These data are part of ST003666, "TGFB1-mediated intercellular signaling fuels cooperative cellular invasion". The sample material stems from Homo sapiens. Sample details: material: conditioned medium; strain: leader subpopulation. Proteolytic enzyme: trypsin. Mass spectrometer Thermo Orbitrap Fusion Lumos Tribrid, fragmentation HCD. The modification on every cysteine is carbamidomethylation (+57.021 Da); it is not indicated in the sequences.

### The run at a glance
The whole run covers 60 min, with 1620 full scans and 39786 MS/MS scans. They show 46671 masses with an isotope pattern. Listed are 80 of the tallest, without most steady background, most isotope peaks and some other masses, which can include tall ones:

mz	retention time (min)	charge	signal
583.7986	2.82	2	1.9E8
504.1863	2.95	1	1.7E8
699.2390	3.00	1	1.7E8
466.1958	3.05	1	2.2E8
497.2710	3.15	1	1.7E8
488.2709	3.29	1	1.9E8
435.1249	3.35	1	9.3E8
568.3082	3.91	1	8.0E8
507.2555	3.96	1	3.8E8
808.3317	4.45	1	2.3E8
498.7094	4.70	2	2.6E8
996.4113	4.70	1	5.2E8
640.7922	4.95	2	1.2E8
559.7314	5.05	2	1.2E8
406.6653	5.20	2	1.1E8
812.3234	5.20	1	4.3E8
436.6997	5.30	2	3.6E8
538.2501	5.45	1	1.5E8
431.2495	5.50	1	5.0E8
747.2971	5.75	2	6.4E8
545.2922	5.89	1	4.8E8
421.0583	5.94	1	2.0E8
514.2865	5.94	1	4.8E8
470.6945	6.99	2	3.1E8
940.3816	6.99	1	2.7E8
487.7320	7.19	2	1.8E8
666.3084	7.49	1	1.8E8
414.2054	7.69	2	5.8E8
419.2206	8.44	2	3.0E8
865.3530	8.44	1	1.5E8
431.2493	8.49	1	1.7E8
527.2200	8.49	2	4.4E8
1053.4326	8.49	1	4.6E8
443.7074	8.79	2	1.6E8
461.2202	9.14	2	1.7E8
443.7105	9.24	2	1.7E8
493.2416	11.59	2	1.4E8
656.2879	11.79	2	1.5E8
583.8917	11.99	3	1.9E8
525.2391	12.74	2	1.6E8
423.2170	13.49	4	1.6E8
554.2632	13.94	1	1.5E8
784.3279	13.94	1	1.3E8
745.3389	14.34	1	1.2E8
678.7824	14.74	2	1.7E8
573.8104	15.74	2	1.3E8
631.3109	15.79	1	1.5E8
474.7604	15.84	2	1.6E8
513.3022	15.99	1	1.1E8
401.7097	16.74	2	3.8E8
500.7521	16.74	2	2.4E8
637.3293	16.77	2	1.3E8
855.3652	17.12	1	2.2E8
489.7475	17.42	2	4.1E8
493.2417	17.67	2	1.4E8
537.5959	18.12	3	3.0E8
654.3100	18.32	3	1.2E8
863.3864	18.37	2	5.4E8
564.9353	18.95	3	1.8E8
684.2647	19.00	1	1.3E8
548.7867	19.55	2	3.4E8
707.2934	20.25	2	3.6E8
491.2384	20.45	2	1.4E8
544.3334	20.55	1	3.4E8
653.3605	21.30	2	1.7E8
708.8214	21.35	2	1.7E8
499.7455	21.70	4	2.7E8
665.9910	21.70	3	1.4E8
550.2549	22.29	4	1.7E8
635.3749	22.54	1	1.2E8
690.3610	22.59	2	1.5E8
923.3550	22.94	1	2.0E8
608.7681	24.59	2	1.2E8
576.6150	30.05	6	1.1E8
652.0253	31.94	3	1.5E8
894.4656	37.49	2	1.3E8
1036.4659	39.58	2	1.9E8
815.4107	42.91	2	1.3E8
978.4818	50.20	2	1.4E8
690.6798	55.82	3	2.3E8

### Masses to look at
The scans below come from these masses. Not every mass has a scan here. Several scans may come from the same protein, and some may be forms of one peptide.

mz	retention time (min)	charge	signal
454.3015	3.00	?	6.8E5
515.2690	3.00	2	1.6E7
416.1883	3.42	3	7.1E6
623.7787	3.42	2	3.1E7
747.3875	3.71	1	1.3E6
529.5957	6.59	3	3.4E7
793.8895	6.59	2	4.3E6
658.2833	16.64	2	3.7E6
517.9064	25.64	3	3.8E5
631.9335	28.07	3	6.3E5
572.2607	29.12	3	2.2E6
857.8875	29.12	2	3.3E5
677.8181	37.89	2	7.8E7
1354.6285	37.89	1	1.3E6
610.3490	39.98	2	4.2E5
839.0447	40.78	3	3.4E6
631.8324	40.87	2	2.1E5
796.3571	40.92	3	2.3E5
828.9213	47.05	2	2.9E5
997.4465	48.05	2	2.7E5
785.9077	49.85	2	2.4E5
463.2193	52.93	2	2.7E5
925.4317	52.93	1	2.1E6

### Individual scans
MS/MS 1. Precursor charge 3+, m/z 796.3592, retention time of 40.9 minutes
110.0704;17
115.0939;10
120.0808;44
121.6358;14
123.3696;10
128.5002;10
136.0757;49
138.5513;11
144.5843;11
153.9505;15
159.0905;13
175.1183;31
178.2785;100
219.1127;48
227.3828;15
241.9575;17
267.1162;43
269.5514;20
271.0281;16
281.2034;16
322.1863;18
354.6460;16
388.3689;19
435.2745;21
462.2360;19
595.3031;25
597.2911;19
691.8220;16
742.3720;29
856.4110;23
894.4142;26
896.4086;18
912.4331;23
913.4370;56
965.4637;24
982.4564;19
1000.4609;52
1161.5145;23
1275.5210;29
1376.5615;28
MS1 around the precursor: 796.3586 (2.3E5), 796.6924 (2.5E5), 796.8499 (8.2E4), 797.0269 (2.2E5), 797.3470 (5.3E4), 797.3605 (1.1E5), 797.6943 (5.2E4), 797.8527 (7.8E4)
Candidate sequences:
#1 QQHLFGSNVTDCSGNFCLFR	0.99
From: Serotransferrin (TF, P02787)
Ion assignments: 110.0704 immonium H | 120.0808 immonium F | 175.1183 y1 | 322.1863 y2 | 435.2745 y3 | 595.3031 y4 | 742.3720 y5 | 856.4110 y6 | 894.4142 b8-H2O | 896.4086 y7-NH3 | 912.4331 b8 | 913.4370 y7 | 982.4564 y8-H2O | 1000.4609 y8 | 1275.5210 y10 | 1376.5615 y11

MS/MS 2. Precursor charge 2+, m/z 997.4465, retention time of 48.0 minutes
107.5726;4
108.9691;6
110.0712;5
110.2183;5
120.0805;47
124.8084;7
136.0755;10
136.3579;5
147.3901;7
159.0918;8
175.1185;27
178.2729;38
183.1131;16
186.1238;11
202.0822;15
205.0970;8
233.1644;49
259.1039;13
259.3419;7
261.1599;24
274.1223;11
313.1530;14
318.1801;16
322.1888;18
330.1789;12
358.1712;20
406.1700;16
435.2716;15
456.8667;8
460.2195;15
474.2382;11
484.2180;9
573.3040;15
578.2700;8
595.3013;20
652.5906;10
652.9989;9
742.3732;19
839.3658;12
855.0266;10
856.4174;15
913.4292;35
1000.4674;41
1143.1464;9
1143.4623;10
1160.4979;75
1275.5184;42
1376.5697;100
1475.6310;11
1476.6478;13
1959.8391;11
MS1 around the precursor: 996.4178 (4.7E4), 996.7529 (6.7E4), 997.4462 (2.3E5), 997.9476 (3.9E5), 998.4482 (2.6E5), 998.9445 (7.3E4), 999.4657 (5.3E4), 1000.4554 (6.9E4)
Compared with scan 1, the neutral mass is about 393.18 Da lighter. The peaks in common include that scan's y3, y4, y5, y6, y7, y8, y10 and y11.
Candidate sequences:
#1 LFGSNVTDCSGNFCLFR	0.99
From: Serotransferrin (TF, P02787)
Ion assignments: 120.0805 immonium F | 175.1185 y1 | 202.0822 internal SN | 205.0970 internal FG | 233.1644 a2 | 259.1039 internal GSN | 261.1599 b2 | 274.1223 internal CL | 318.1801 b3 | 322.1888 y2 | 358.1712 internal GSNV | 406.1700 internal FGSN | 435.2716 y3 | 578.2700 y4-NH3 | 595.3013 y4 | 742.3732 y5 | 856.4174 y6 | 913.4292 y7 | 1000.4674 y8 | 1143.4623 y9-NH3 | 1160.4979 y9 | 1275.5184 y10 | 1376.5697 y11 | 1475.6310 y12

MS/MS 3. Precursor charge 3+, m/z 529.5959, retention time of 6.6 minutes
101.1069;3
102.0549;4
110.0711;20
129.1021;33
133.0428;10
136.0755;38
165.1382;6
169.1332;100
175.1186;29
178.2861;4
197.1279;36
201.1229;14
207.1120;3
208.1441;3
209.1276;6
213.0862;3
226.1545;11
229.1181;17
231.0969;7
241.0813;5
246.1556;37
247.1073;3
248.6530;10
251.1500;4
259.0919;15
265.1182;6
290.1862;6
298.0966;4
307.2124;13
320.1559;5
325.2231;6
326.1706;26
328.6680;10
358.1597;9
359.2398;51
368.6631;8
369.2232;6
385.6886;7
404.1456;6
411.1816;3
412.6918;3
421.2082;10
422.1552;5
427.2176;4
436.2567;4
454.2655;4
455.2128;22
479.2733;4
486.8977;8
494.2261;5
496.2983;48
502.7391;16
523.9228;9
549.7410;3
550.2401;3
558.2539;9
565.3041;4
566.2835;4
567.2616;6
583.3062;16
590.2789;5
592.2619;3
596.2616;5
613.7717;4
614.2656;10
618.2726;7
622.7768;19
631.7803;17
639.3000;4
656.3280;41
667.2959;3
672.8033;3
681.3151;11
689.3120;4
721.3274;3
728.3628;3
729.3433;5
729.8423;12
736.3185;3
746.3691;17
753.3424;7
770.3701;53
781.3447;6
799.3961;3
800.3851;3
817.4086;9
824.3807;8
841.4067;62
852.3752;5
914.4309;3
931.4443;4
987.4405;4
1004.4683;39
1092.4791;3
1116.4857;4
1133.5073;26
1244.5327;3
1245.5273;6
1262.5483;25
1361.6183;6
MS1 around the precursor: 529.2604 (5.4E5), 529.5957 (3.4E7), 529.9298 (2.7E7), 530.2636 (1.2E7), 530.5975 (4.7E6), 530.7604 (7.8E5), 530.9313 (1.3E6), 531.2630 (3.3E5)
Candidate sequences:
#1 KPVEEYANCHLAR	0.99
From: Serotransferrin (TF, P02787)
Ion assignments: 101.1069 a1 | 102.0549 immonium E | 110.0711 immonium H | 133.0428 immonium C(cam) | 136.0755 immonium Y | 169.1332 internal PV-CO | 175.1186 y1 | 197.1279 internal PV | 201.1229 internal VE-CO | 208.1441 b2-H2O | 209.1276 b2-NH3 | 226.1545 b2 | 229.1181 internal VE | 231.0969 internal EE-CO | 241.0813 internal EE-H2O | 246.1556 y2 | 248.6530 y4^2 | 251.1500 internal HL | 259.0919 internal EE | 298.0966 internal CH | 307.2124 b3-H2O | 320.1559 y5-NH3^2 | 325.2231 b3 | 326.1706 internal PVE | 328.6680 y5^2 | 358.1597 internal VEE | 359.2398 y3 | 385.6886 y6^2 | 404.1456 internal EEY-H2O | 411.1816 internal CHL | 412.6918 y7-NH3^2 | 421.2082 y7^2 | 422.1552 internal EEY | 436.2567 b4-H2O | 454.2655 b4 | 455.2128 internal PVEE | 479.2733 y4-NH3 | 486.8977 y12^3 | 494.2261 y8-NH3^2 | 496.2983 y4 | 502.7391 y8^2 | 523.9228 precursor-NH3^3 | 558.2539 y9-H2O^2 | 566.2835 b5-NH3 | 567.2616 y9^2 | 583.3062 b5 | 618.2726 internal PVEEY | 622.7768 y10-H2O^2 | 631.7803 y10^2 | 639.3000 y5-NH3 | 656.3280 y5 | 672.8033 y11-NH3^2 | 681.3151 y11^2 | 689.3120 internal PVEEYA | 721.3274 y12-NH3^2 | 728.3628 b6-H2O | 729.3433 b6-NH3 | 729.8423 y12^2 | 746.3691 b6 | 753.3424 y6-NH3 | 770.3701 y6 | 799.3961 b7-H2O | 800.3851 b7-NH3 | 817.4086 b7 | 824.3807 y7-NH3 | 841.4067 y7 | 914.4309 b8-NH3 | 931.4443 b8 | 987.4405 y8-NH3 | 1004.4683 y8 | 1116.4857 y9-NH3 | 1133.5073 y9 | 1245.5273 y10-NH3 | 1262.5483 y10 | 1361.6183 y11

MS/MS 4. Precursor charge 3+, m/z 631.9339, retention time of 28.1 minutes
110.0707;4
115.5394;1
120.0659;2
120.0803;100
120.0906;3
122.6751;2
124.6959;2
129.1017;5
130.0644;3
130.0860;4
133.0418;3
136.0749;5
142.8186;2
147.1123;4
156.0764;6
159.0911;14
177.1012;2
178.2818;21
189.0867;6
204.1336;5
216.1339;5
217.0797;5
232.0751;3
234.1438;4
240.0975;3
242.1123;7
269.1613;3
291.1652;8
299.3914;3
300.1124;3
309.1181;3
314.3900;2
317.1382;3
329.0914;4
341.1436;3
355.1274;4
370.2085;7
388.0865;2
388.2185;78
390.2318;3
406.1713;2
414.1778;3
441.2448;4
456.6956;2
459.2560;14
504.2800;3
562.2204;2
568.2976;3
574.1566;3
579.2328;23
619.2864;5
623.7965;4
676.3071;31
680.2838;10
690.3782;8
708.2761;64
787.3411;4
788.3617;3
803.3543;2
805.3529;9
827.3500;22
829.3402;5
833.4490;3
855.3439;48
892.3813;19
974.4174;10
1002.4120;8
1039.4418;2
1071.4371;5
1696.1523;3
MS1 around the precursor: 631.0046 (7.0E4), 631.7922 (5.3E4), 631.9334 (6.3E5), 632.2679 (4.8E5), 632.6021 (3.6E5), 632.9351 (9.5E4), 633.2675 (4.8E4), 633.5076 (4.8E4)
Candidate sequences:
#1 CRFDEFFSEGCAPGSK	0.99
From: Serotransferrin (TF, P02787)
Ion assignments: 120.0803 immonium F | 129.1017 y1-H2O | 130.0860 y1-NH3 | 133.0418 a1 | 147.1123 y1 | 189.0867 internal SE-CO | 216.1339 y2-H2O | 217.0797 internal SE | 232.0751 internal CA | 234.1438 y2 | 242.1123 internal PGS | 291.1652 y3 | 300.1124 b2-NH3 | 317.1382 b2 | 370.2085 y4-H2O | 388.2185 y4 | 441.2448 y5-H2O | 459.2560 y5 | 579.2328 b4 | 619.2864 y6 | 676.3071 y7 | 680.2838 a5 | 708.2761 b5 | 787.3411 y8-H2O | 805.3529 y8 | 827.3500 a6 | 855.3439 b6 | 892.3813 y9 | 974.4174 a7 | 1002.4120 b7 | 1039.4418 y10 | 1071.4371 b8-H2O

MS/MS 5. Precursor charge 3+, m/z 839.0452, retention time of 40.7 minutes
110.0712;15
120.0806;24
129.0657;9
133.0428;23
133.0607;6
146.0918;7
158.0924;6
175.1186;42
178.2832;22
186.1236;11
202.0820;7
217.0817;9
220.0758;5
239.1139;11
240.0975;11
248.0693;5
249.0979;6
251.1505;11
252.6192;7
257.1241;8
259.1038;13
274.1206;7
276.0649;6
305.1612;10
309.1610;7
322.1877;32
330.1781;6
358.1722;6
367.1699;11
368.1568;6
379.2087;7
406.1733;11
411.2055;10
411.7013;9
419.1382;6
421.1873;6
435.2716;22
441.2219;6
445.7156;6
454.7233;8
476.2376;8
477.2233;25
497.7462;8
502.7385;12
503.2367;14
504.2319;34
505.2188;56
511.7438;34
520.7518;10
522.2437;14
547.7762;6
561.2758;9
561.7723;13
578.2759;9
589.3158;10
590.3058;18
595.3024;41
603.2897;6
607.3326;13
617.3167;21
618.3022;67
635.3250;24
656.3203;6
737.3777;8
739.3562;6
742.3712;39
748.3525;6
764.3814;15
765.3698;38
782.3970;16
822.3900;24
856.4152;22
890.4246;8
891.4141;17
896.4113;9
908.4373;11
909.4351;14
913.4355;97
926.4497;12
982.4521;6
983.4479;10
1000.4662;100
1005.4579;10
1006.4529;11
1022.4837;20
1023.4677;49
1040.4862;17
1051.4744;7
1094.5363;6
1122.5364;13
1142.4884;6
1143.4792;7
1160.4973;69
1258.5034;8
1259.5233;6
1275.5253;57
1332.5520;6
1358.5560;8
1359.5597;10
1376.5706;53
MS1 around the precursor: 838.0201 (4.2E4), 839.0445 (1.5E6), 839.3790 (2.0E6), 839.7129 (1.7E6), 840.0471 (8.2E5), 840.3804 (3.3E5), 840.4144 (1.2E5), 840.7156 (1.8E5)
Compared with scan 1, this peptide measures about 128.06 Da heavier. Recurring here: scan 1's y3, y4, y5, y6, y7, y8, y10 and y11. Moved by the same mass: scan 1's b8 to 1040.4862 (b9 here).
Candidate sequences:
#1 QQQHLFGSNVTDCSGNFCLFR	0.99
From: Serotransferrin (TF, P02787)
Ion assignments: 110.0712 immonium H | 120.0806 immonium F | 133.0428 immonium C(cam) | 158.0924 y1-NH3 | 175.1186 y1 | 202.0820 internal SN | 217.0817 internal TD | 220.0758 internal CS-CO | 239.1139 b2-H2O | 240.0975 b2-NH3 | 248.0693 internal CS | 251.1505 internal HL | 252.6192 b4-H2O^2 | 257.1241 b2 | 259.1038 internal GSN | 274.1206 internal CL | 276.0649 internal DC | 305.1612 y2-NH3 | 309.1610 b5-H2O^2 | 322.1877 y2 | 358.1722 internal GSNV | 367.1699 b3-H2O | 368.1568 b3-NH3 | 379.2087 internal QHL | 406.1733 internal FGSN | 411.2055 b7-H2O^2 | 411.7013 b7-NH3^2 | 421.1873 internal FCL | 435.2716 y3 | 454.7233 b8-H2O^2 | 504.2319 b4-H2O | 505.2188 b4-NH3 | 511.7438 b9-H2O^2 | 520.7518 b9^2 | 522.2437 b4 | 561.2758 b10-H2O^2 | 561.7723 b10-NH3^2 | 578.2759 y4-NH3 | 595.3024 y4 | 607.3326 a5 | 617.3167 b5-H2O | 618.3022 b5-NH3 | 635.3250 b5 | 742.3712 y5 | 764.3814 b6-H2O | 765.3698 b6-NH3 | 782.3970 b6 | 822.3900 b7-NH3 | 856.4152 y6 | 896.4113 y7-NH3 | 908.4373 b8-H2O | 913.4355 y7 | 926.4497 b8 | 982.4521 y8-H2O | 983.4479 y8-NH3 | 1000.4662 y8 | 1022.4837 b9-H2O | 1023.4677 b9-NH3 | 1040.4862 b9 | 1122.5364 b10-NH3 | 1142.4884 y9-H2O | 1143.4792 y9-NH3 | 1160.4973 y9 | 1258.5034 y10-NH3 | 1275.5253 y10 | 1358.5560 y11-H2O | 1359.5597 y11-H2O+i | 1376.5706 y11

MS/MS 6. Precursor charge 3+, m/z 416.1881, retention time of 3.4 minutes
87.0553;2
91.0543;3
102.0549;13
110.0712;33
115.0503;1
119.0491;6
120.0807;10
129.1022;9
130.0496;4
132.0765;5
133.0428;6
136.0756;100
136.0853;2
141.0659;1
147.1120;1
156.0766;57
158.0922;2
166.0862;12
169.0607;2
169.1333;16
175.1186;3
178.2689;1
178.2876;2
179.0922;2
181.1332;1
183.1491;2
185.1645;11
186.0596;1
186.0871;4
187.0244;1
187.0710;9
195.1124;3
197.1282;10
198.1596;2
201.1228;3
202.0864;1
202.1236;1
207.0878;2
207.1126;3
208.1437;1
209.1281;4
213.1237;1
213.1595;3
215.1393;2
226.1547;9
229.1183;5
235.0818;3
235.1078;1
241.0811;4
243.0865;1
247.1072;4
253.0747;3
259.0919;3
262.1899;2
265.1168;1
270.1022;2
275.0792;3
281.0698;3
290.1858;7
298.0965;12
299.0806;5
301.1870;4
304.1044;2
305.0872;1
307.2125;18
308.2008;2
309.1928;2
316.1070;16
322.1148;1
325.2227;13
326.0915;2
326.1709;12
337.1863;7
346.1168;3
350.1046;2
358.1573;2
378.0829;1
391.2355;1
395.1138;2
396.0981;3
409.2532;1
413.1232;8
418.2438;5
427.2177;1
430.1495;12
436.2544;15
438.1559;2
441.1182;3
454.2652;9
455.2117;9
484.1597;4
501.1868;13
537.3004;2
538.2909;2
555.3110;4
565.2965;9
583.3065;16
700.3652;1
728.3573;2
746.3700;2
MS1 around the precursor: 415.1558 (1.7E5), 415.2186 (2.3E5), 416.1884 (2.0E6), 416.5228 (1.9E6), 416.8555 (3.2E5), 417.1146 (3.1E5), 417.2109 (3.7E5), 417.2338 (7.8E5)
Against scan 3, this peptide measures about 340.22 Da lighter. Recurring here: that scan's b2, b3, b4, b5 and b6. Moved by the same mass: that scan's y4 to 156.0766 (y1 here), y5 to 316.1070 (y2 here), y6 to 430.1495 (y3 here), y7 to 501.1868 (y4 here).
Candidate sequences:
#1 KPVEEYANCH	0.99
From: Serotransferrin (TF, P02787)
Ion assignments: 87.0553 immonium N | 102.0549 immonium E | 110.0712 immonium H | 133.0428 immonium C(cam) | 136.0756 immonium Y | 156.0766 y1 | 158.0922 internal AN-CO | 169.1333 internal PV-CO | 186.0871 internal AN | 197.1282 internal PV | 198.1596 a2 | 201.1228 internal VE-CO | 202.1236 internal VE-CO+i | 207.1126 internal YA-CO | 208.1437 b2-H2O | 209.1281 b2-NH3 | 226.1547 b2 | 229.1183 internal VE | 235.1078 internal YA | 241.0811 internal EE-H2O | 259.0919 internal EE | 275.0792 internal NC | 298.0965 y2-H2O | 307.2125 b3-H2O | 316.1070 y2 | 325.2227 b3 | 326.1709 internal PVE | 346.1168 internal ANC | 358.1573 internal VEE | 413.1232 y3-NH3 | 430.1495 y3 | 436.2544 b4-H2O | 454.2652 b4 | 455.2117 internal PVEE | 484.1597 y4-NH3 | 501.1868 y4 | 555.3110 a5 | 565.2965 b5-H2O | 583.3065 b5 | 728.3573 b6-H2O | 746.3700 b6

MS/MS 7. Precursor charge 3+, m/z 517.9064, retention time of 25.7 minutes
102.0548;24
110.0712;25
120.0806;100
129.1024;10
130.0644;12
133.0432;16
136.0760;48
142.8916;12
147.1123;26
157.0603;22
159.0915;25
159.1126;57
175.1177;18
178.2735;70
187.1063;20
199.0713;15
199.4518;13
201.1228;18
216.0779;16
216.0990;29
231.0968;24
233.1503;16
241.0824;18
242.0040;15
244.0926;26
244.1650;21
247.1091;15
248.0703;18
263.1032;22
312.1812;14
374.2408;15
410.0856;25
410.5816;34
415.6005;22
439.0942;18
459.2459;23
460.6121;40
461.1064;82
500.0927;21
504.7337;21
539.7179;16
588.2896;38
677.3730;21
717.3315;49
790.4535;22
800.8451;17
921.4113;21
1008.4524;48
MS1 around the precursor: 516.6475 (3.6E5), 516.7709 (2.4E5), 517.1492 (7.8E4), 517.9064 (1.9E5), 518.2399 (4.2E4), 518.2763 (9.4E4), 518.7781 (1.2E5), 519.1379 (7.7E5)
Candidate sequences:
#1 EEVSVSGFEEFHR	0.99
From: Thioredoxin domain-containing protein 17 (TXNDC17, Q9BRA2)
Ion assignments: 102.0548 a1 | 110.0712 immonium H | 120.0806 immonium F | 175.1177 y1 | 231.0968 a2 | 241.0824 b2-H2O | 312.1812 y2 | 459.2459 y3 | 504.7337 y8^2 | 588.2896 y4 | 717.3315 y5 | 921.4113 y7 | 1008.4524 y8

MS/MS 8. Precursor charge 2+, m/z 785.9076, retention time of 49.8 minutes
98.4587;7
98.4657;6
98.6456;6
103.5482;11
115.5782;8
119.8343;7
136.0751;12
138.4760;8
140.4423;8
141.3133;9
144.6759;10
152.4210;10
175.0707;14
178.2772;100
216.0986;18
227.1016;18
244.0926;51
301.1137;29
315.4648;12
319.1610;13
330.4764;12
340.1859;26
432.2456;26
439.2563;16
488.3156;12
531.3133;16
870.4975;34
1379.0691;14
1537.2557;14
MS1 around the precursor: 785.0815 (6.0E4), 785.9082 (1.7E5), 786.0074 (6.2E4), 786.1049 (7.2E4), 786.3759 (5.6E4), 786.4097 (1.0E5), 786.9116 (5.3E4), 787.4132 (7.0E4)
Candidate sequences:
#1 NEGLTWPELVIGDK	0.90
From: NudC domain-containing protein 1 (NUDCD1, Q96RS6)
Ion assignments: 216.0986 a2 | 244.0926 b2 | 301.1137 b3 | 319.1610 y3 | 340.1859 internal PEL | 432.2456 y4 | 439.2563 internal PELV | 531.3133 y5 | 870.4975 y8

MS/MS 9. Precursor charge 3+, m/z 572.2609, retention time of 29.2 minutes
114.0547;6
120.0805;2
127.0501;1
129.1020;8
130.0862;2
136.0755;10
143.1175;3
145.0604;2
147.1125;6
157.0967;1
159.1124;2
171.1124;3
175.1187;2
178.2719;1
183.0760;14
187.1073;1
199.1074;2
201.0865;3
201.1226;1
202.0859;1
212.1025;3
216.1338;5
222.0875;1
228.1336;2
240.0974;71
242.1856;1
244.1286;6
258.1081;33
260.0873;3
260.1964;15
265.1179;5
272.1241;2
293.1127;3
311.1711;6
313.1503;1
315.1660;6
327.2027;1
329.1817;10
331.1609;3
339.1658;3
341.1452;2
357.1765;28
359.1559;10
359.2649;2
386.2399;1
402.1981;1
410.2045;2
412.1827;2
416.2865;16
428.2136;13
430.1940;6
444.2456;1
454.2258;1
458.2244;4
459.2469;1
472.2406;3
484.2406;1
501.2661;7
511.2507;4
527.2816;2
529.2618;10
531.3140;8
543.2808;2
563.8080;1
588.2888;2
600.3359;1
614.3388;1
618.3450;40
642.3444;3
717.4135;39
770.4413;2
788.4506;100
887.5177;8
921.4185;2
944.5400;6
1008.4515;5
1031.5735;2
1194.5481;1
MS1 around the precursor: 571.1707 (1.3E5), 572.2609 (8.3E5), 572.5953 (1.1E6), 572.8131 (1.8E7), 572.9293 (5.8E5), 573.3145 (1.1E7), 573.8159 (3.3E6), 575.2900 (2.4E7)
Relative to scan 7, the neutral mass is about 163.06 Da heavier. The peaks in common include that scan's y1, y3, y4, y7 and y8.
Candidate sequences:
#1 YEEVSVSGFEEFHR	0.90
From: Thioredoxin domain-containing protein 17 (TXNDC17, Q9BRA2)
Ion assignments: 120.0805 immonium F | 136.0755 immonium Y | 175.1187 y1 | 265.1179 a2 | 293.1127 b2 | 459.2469 y3 | 588.2888 y4 | 921.4185 y7 | 1008.4515 y8 | 1194.5481 y10

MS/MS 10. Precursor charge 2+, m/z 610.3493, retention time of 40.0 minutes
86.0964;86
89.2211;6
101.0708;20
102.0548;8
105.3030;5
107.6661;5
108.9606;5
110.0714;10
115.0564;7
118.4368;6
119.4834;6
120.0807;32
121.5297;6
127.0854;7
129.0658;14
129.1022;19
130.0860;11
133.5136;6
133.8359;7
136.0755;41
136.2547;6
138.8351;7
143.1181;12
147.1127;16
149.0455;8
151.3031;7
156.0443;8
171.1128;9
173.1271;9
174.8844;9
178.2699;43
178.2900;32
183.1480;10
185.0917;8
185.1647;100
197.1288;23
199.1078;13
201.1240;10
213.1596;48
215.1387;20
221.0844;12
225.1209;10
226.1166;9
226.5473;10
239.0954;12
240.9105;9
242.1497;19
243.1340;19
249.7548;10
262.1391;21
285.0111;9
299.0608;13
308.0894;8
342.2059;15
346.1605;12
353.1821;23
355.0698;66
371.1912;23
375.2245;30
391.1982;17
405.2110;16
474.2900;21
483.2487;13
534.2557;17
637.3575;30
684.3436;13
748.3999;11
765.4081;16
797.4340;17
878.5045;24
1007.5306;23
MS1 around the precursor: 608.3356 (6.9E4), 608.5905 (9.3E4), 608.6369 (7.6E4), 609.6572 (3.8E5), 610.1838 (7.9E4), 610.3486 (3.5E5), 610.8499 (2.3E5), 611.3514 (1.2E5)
Candidate sequences:
#1 VLELQYVLDK	0.99
From: Caprin-1 (CAPRIN1, Q14444)
Ion assignments: 86.0964 immonium L/I | 101.0708 immonium Q | 102.0548 immonium E | 129.1022 y1-H2O | 130.0860 y1-NH3 | 136.0755 immonium Y | 147.1127 y1 | 185.1647 a2 | 213.1596 b2 | 262.1391 y2 | 342.2059 b3 | 353.1821 internal ELQ-H2O | 371.1912 internal ELQ | 375.2245 y3 | 391.1982 internal QYV | 405.2110 internal LQY | 474.2900 y4 | 534.2557 internal ELQY | 637.3575 y5 | 748.3999 y6-NH3 | 765.4081 y6 | 878.5045 y7 | 1007.5306 y8

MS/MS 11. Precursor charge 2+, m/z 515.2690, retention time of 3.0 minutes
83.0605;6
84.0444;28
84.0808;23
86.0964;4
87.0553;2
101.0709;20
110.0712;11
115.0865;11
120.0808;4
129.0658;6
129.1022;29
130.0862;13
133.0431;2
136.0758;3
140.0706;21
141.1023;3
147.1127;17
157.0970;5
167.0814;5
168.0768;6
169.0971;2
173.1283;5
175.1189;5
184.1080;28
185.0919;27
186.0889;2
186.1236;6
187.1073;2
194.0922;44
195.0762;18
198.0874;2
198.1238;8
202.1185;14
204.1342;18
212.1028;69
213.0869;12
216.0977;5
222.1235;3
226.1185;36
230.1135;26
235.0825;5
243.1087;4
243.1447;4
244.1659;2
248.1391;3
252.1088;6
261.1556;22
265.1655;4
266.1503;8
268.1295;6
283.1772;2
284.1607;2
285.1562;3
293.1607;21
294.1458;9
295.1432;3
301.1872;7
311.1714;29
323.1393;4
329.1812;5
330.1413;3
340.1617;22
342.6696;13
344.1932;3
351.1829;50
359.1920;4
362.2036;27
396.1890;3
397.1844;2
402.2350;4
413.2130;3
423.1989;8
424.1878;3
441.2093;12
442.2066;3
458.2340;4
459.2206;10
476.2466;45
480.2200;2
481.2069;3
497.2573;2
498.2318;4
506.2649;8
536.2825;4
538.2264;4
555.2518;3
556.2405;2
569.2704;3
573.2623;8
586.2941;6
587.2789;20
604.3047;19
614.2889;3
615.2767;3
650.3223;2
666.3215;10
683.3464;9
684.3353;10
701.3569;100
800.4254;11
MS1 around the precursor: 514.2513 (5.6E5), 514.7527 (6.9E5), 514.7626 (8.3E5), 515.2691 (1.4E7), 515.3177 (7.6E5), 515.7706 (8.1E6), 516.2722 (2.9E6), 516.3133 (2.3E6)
Candidate sequences:
#1 QTVPQNTGGK	0.99
From: Serotransferrin (TF, P02787)
Ion assignments: 84.0444 immonium Q-NH3 | 84.0808 immonium K-NH3 | 87.0553 immonium N | 101.0709 a1 | 129.1022 y1-H2O | 130.0862 y1-NH3 | 147.1127 y1 | 186.1236 y2-H2O | 187.1073 y2-NH3 | 198.0874 internal NT-H2O | 198.1238 internal PQ-CO | 202.1185 a2 | 204.1342 y2 | 212.1028 b2-H2O | 213.0869 b2-NH3 | 216.0977 internal NT | 226.1185 internal PQ | 230.1135 b2 | 243.1087 internal QN | 243.1447 y3-H2O | 261.1556 y3 | 294.1458 y6-NH3^2 | 301.1872 a3 | 311.1714 b3-H2O | 329.1812 b3 | 330.1413 internal NTGG | 340.1617 internal PQN | 342.6696 y7-NH3^2 | 344.1932 y4-H2O | 351.1829 y7^2 | 362.2036 y4 | 441.2093 internal PQNT | 458.2340 y5-H2O | 459.2206 y5-NH3 | 476.2466 y5 | 498.2318 internal PQNTG | 506.2649 precursor-H2O^2 | 536.2825 b5-H2O | 555.2518 internal PQNTGG | 586.2941 y6-H2O | 587.2789 y6-NH3 | 604.3047 y6 | 650.3223 b6-H2O | 683.3464 y7-H2O | 684.3353 y7-NH3 | 701.3569 y7 | 800.4254 y8

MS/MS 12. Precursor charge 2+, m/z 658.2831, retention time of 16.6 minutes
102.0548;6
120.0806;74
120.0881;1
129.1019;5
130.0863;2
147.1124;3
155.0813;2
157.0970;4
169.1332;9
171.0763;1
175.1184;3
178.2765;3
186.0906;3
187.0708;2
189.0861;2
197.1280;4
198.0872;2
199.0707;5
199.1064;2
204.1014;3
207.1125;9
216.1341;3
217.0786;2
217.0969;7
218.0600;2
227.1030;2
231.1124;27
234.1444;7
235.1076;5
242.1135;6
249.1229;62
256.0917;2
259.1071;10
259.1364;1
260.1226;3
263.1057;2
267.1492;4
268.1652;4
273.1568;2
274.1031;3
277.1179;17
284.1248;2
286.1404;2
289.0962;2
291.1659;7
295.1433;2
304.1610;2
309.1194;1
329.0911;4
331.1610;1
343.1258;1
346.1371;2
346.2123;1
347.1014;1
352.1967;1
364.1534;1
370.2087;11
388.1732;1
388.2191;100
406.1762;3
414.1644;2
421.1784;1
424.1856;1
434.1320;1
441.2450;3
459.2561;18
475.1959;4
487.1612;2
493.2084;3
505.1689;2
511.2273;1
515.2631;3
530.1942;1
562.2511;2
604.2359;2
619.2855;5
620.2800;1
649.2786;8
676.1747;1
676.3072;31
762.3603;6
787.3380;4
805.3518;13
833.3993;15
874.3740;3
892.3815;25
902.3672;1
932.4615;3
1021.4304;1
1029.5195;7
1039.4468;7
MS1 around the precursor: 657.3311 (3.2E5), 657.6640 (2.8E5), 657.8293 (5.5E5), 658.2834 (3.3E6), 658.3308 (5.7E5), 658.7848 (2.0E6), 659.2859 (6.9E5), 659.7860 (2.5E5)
Compared with scan 4, the neutral mass is about 578.23 Da lighter. Shared peaks include scan 4's y3, y4, y5, y6, y7, y8, y9 and y10. Shifted by that mass: that scan's b6 to 277.1179 (b2 here), b7 to 424.1856 (b3 here).
Candidate sequences:
#1 EFFSEGCAPGSK	0.99
From: Serotransferrin (TF, P02787)
Ion assignments: 102.0548 a1 | 120.0806 immonium F | 129.1019 y1-H2O | 130.0863 y1-NH3 | 147.1124 y1 | 155.0813 internal PG | 187.0708 internal EG | 207.1125 internal FS-CO | 216.1341 y2-H2O | 217.0969 internal FS-H2O | 218.0600 internal GC | 234.1444 y2 | 235.1076 internal FS | 242.1135 internal PGS | 249.1229 a2 | 256.0917 internal SEG-H2O | 259.1071 b2-H2O | 267.1492 internal FF-CO | 273.1568 y3-H2O | 274.1031 internal SEG | 277.1179 b2 | 289.0962 internal GCA | 291.1659 y3 | 295.1433 internal FF | 329.0911 internal EGC-H2O | 347.1014 internal EGC | 370.2087 y4-H2O | 388.2191 y4 | 406.1762 b3-H2O | 424.1856 b3 | 434.1320 internal SEGC | 441.2450 y5-H2O | 459.2561 y5 | 493.2084 b4-H2O | 619.2855 y6 | 649.2786 precursor-H2O^2 | 676.3072 y7 | 787.3380 y8-H2O | 805.3518 y8 | 874.3740 y9-H2O | 892.3815 y9 | 1021.4304 y10-H2O | 1039.4468 y10

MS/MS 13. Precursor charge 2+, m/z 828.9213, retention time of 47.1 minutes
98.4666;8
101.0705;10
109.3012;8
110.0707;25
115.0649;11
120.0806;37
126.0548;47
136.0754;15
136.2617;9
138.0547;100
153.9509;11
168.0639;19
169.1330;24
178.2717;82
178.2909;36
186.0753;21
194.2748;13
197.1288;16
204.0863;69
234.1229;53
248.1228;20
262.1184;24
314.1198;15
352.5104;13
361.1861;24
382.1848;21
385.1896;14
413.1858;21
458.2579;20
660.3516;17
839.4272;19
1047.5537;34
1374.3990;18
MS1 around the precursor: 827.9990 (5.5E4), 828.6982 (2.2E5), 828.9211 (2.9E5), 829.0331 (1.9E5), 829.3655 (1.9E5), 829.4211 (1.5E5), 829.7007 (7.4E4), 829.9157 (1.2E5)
Candidate sequences:
#1 NFVQTDLPFHPLTQ	0.70
#2 something unlisted	0.30
From: Sortilin (SORT1, Q99523), if the peptide is right
Ion assignments: 101.0705 immonium Q | 110.0707 immonium H | 120.0806 immonium F | 234.1229 a2 | 248.1228 y2 | 262.1184 b2 | 361.1861 b3 | 382.1848 internal PFH | 458.2579 y4 | 839.4272 y7

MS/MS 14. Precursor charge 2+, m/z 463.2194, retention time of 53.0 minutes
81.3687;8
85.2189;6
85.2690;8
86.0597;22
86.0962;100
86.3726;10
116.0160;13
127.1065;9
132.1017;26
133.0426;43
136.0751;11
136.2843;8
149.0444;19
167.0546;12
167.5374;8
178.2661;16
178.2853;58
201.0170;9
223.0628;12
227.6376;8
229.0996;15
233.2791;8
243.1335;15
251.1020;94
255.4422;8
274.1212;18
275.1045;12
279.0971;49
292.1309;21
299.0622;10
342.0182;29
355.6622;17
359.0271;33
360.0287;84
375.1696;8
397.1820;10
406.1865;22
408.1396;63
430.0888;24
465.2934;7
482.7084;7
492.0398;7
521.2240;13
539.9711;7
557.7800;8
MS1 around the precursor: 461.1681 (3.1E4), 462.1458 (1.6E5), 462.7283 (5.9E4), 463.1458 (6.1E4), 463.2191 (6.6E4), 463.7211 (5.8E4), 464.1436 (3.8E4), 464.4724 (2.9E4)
Candidate sequences:
#1 DYELLCL	0.95
From: Serotransferrin (TF, P02787)
Ion assignments: 86.0962 immonium L/I | 132.1017 y1 | 133.0426 immonium C(cam) | 136.0751 immonium Y | 251.1020 a2 | 274.1212 y2-H2O | 279.0971 b2 | 292.1309 y2 | 408.1396 b3 | 521.2240 b4

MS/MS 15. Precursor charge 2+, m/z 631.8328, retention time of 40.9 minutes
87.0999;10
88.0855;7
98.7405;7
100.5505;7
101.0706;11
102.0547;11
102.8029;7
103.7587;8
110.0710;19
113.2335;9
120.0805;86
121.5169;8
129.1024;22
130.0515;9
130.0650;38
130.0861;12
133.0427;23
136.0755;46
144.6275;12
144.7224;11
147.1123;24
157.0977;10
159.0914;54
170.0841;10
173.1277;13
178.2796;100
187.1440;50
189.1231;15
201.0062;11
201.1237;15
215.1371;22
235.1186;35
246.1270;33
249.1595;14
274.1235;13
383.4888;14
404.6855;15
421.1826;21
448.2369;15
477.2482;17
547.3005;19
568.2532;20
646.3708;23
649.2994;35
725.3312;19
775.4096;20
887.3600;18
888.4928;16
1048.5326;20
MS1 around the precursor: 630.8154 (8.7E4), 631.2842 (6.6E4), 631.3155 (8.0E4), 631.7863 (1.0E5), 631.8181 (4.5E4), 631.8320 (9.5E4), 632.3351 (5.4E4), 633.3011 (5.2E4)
Candidate sequences:
#1 TLCLEVVLCR	0.99
From: DNA-dependent protein kinase catalytic subunit (PRKDC, P78527)
Ion assignments: 102.0547 immonium E | 133.0427 immonium C(cam) | 187.1440 a2 | 215.1371 b2 | 448.2369 y3 | 547.3005 y4 | 646.3708 y5 | 775.4096 y6 | 888.4928 y7 | 1048.5326 y8

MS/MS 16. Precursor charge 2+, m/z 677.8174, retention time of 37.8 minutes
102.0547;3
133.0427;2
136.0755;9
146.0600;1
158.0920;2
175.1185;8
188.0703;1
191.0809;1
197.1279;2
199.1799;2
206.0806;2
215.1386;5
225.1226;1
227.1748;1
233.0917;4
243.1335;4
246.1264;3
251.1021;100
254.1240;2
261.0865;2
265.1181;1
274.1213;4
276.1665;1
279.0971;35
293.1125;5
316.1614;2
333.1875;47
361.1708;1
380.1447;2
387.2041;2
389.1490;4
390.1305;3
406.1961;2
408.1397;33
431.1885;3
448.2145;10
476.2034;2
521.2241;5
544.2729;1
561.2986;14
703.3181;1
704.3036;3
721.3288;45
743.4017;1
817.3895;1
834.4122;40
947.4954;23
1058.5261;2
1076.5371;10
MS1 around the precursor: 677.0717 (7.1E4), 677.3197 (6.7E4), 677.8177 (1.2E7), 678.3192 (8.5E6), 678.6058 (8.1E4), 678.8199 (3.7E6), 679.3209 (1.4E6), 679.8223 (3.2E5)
Compared with scan 14, this peptide measures about 429.20 Da heavier. The peaks in common include that scan's b2, b3 and b4. Moved by the same mass: that scan's y1 to 561.2986 (y5 here), y2 to 721.3288 (y6 here).
Candidate sequences:
#1 DYELLCLDGTR	0.99
From: Serotransferrin (TF, P02787)
Ion assignments: 102.0547 immonium E | 133.0427 immonium C(cam) | 136.0755 immonium Y | 158.0920 y1-NH3 | 175.1185 y1 | 199.1799 internal LL-CO | 215.1386 internal EL-CO | 225.1226 internal EL-H2O | 227.1748 internal LL | 243.1335 internal EL | 246.1264 internal LC-CO | 251.1021 a2 | 261.0865 b2-H2O | 265.1181 internal YE-CO | 274.1213 internal LC | 276.1665 y2 | 279.0971 b2 | 293.1125 internal YE | 316.1614 y3-NH3 | 333.1875 y3 | 361.1708 y6^2 | 380.1447 a3 | 387.2041 internal LLC | 389.1490 internal CLD | 390.1305 b3-H2O | 406.1961 internal YEL | 408.1397 b3 | 431.1885 y4-NH3 | 448.2145 y4 | 521.2241 b4 | 544.2729 y5-NH3 | 561.2986 y5 | 703.3181 y6-H2O | 704.3036 y6-NH3 | 721.3288 y6 | 817.3895 y7-NH3 | 834.4122 y7 | 947.4954 y8 | 1058.5261 y9-H2O | 1076.5371 y9

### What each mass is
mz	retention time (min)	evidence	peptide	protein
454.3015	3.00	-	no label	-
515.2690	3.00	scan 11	QTVPQNTGGK	TF
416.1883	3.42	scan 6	KPVEEYANCH	TF
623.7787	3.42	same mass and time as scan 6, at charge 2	KPVEEYANCH	TF
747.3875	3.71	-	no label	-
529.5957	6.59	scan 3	KPVEEYANCHLAR	TF
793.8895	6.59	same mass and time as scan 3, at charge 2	KPVEEYANCHLAR	TF
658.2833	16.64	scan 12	EFFSEGCAPGSK	TF
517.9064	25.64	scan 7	EEVSVSGFEEFHR	TXNDC17
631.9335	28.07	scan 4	CRFDEFFSEGCAPGSK	TF
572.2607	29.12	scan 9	YEEVSVSGFEEFHR	TXNDC17
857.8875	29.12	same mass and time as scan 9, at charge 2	YEEVSVSGFEEFHR	TXNDC17
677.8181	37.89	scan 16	DYELLCLDGTR	TF
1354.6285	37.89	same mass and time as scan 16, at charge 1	DYELLCLDGTR	TF
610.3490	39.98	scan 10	VLELQYVLDK	CAPRIN1
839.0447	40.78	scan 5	QQQHLFGSNVTDCSGNFCLFR	TF
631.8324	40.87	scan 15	TLCLEVVLCR	PRKDC
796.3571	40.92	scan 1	QQHLFGSNVTDCSGNFCLFR	TF
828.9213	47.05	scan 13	NFVQTDLPFHPLTQ (uncertain)	SORT1, if the peptide is right
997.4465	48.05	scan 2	LFGSNVTDCSGNFCLFR	TF
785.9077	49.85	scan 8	NEGLTWPELVIGDK	NUDCD1
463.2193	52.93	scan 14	DYELLCL	TF
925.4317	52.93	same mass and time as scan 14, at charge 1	DYELLCL	TF

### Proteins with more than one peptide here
- Scans 1, 2, 3, 4, 5, 6, 11, 12, 14 and 16: 10 peptides of Serotransferrin (TF, P02787). These scans cover residues 493-508, 555-564, 577-600 and 622-642 of its 698 residues.
- Scans 7 and 9: 2 peptides of Thioredoxin domain-containing protein 17 (TXNDC17, Q9BRA2). These scans cover residues 4-17 of its 123 residues.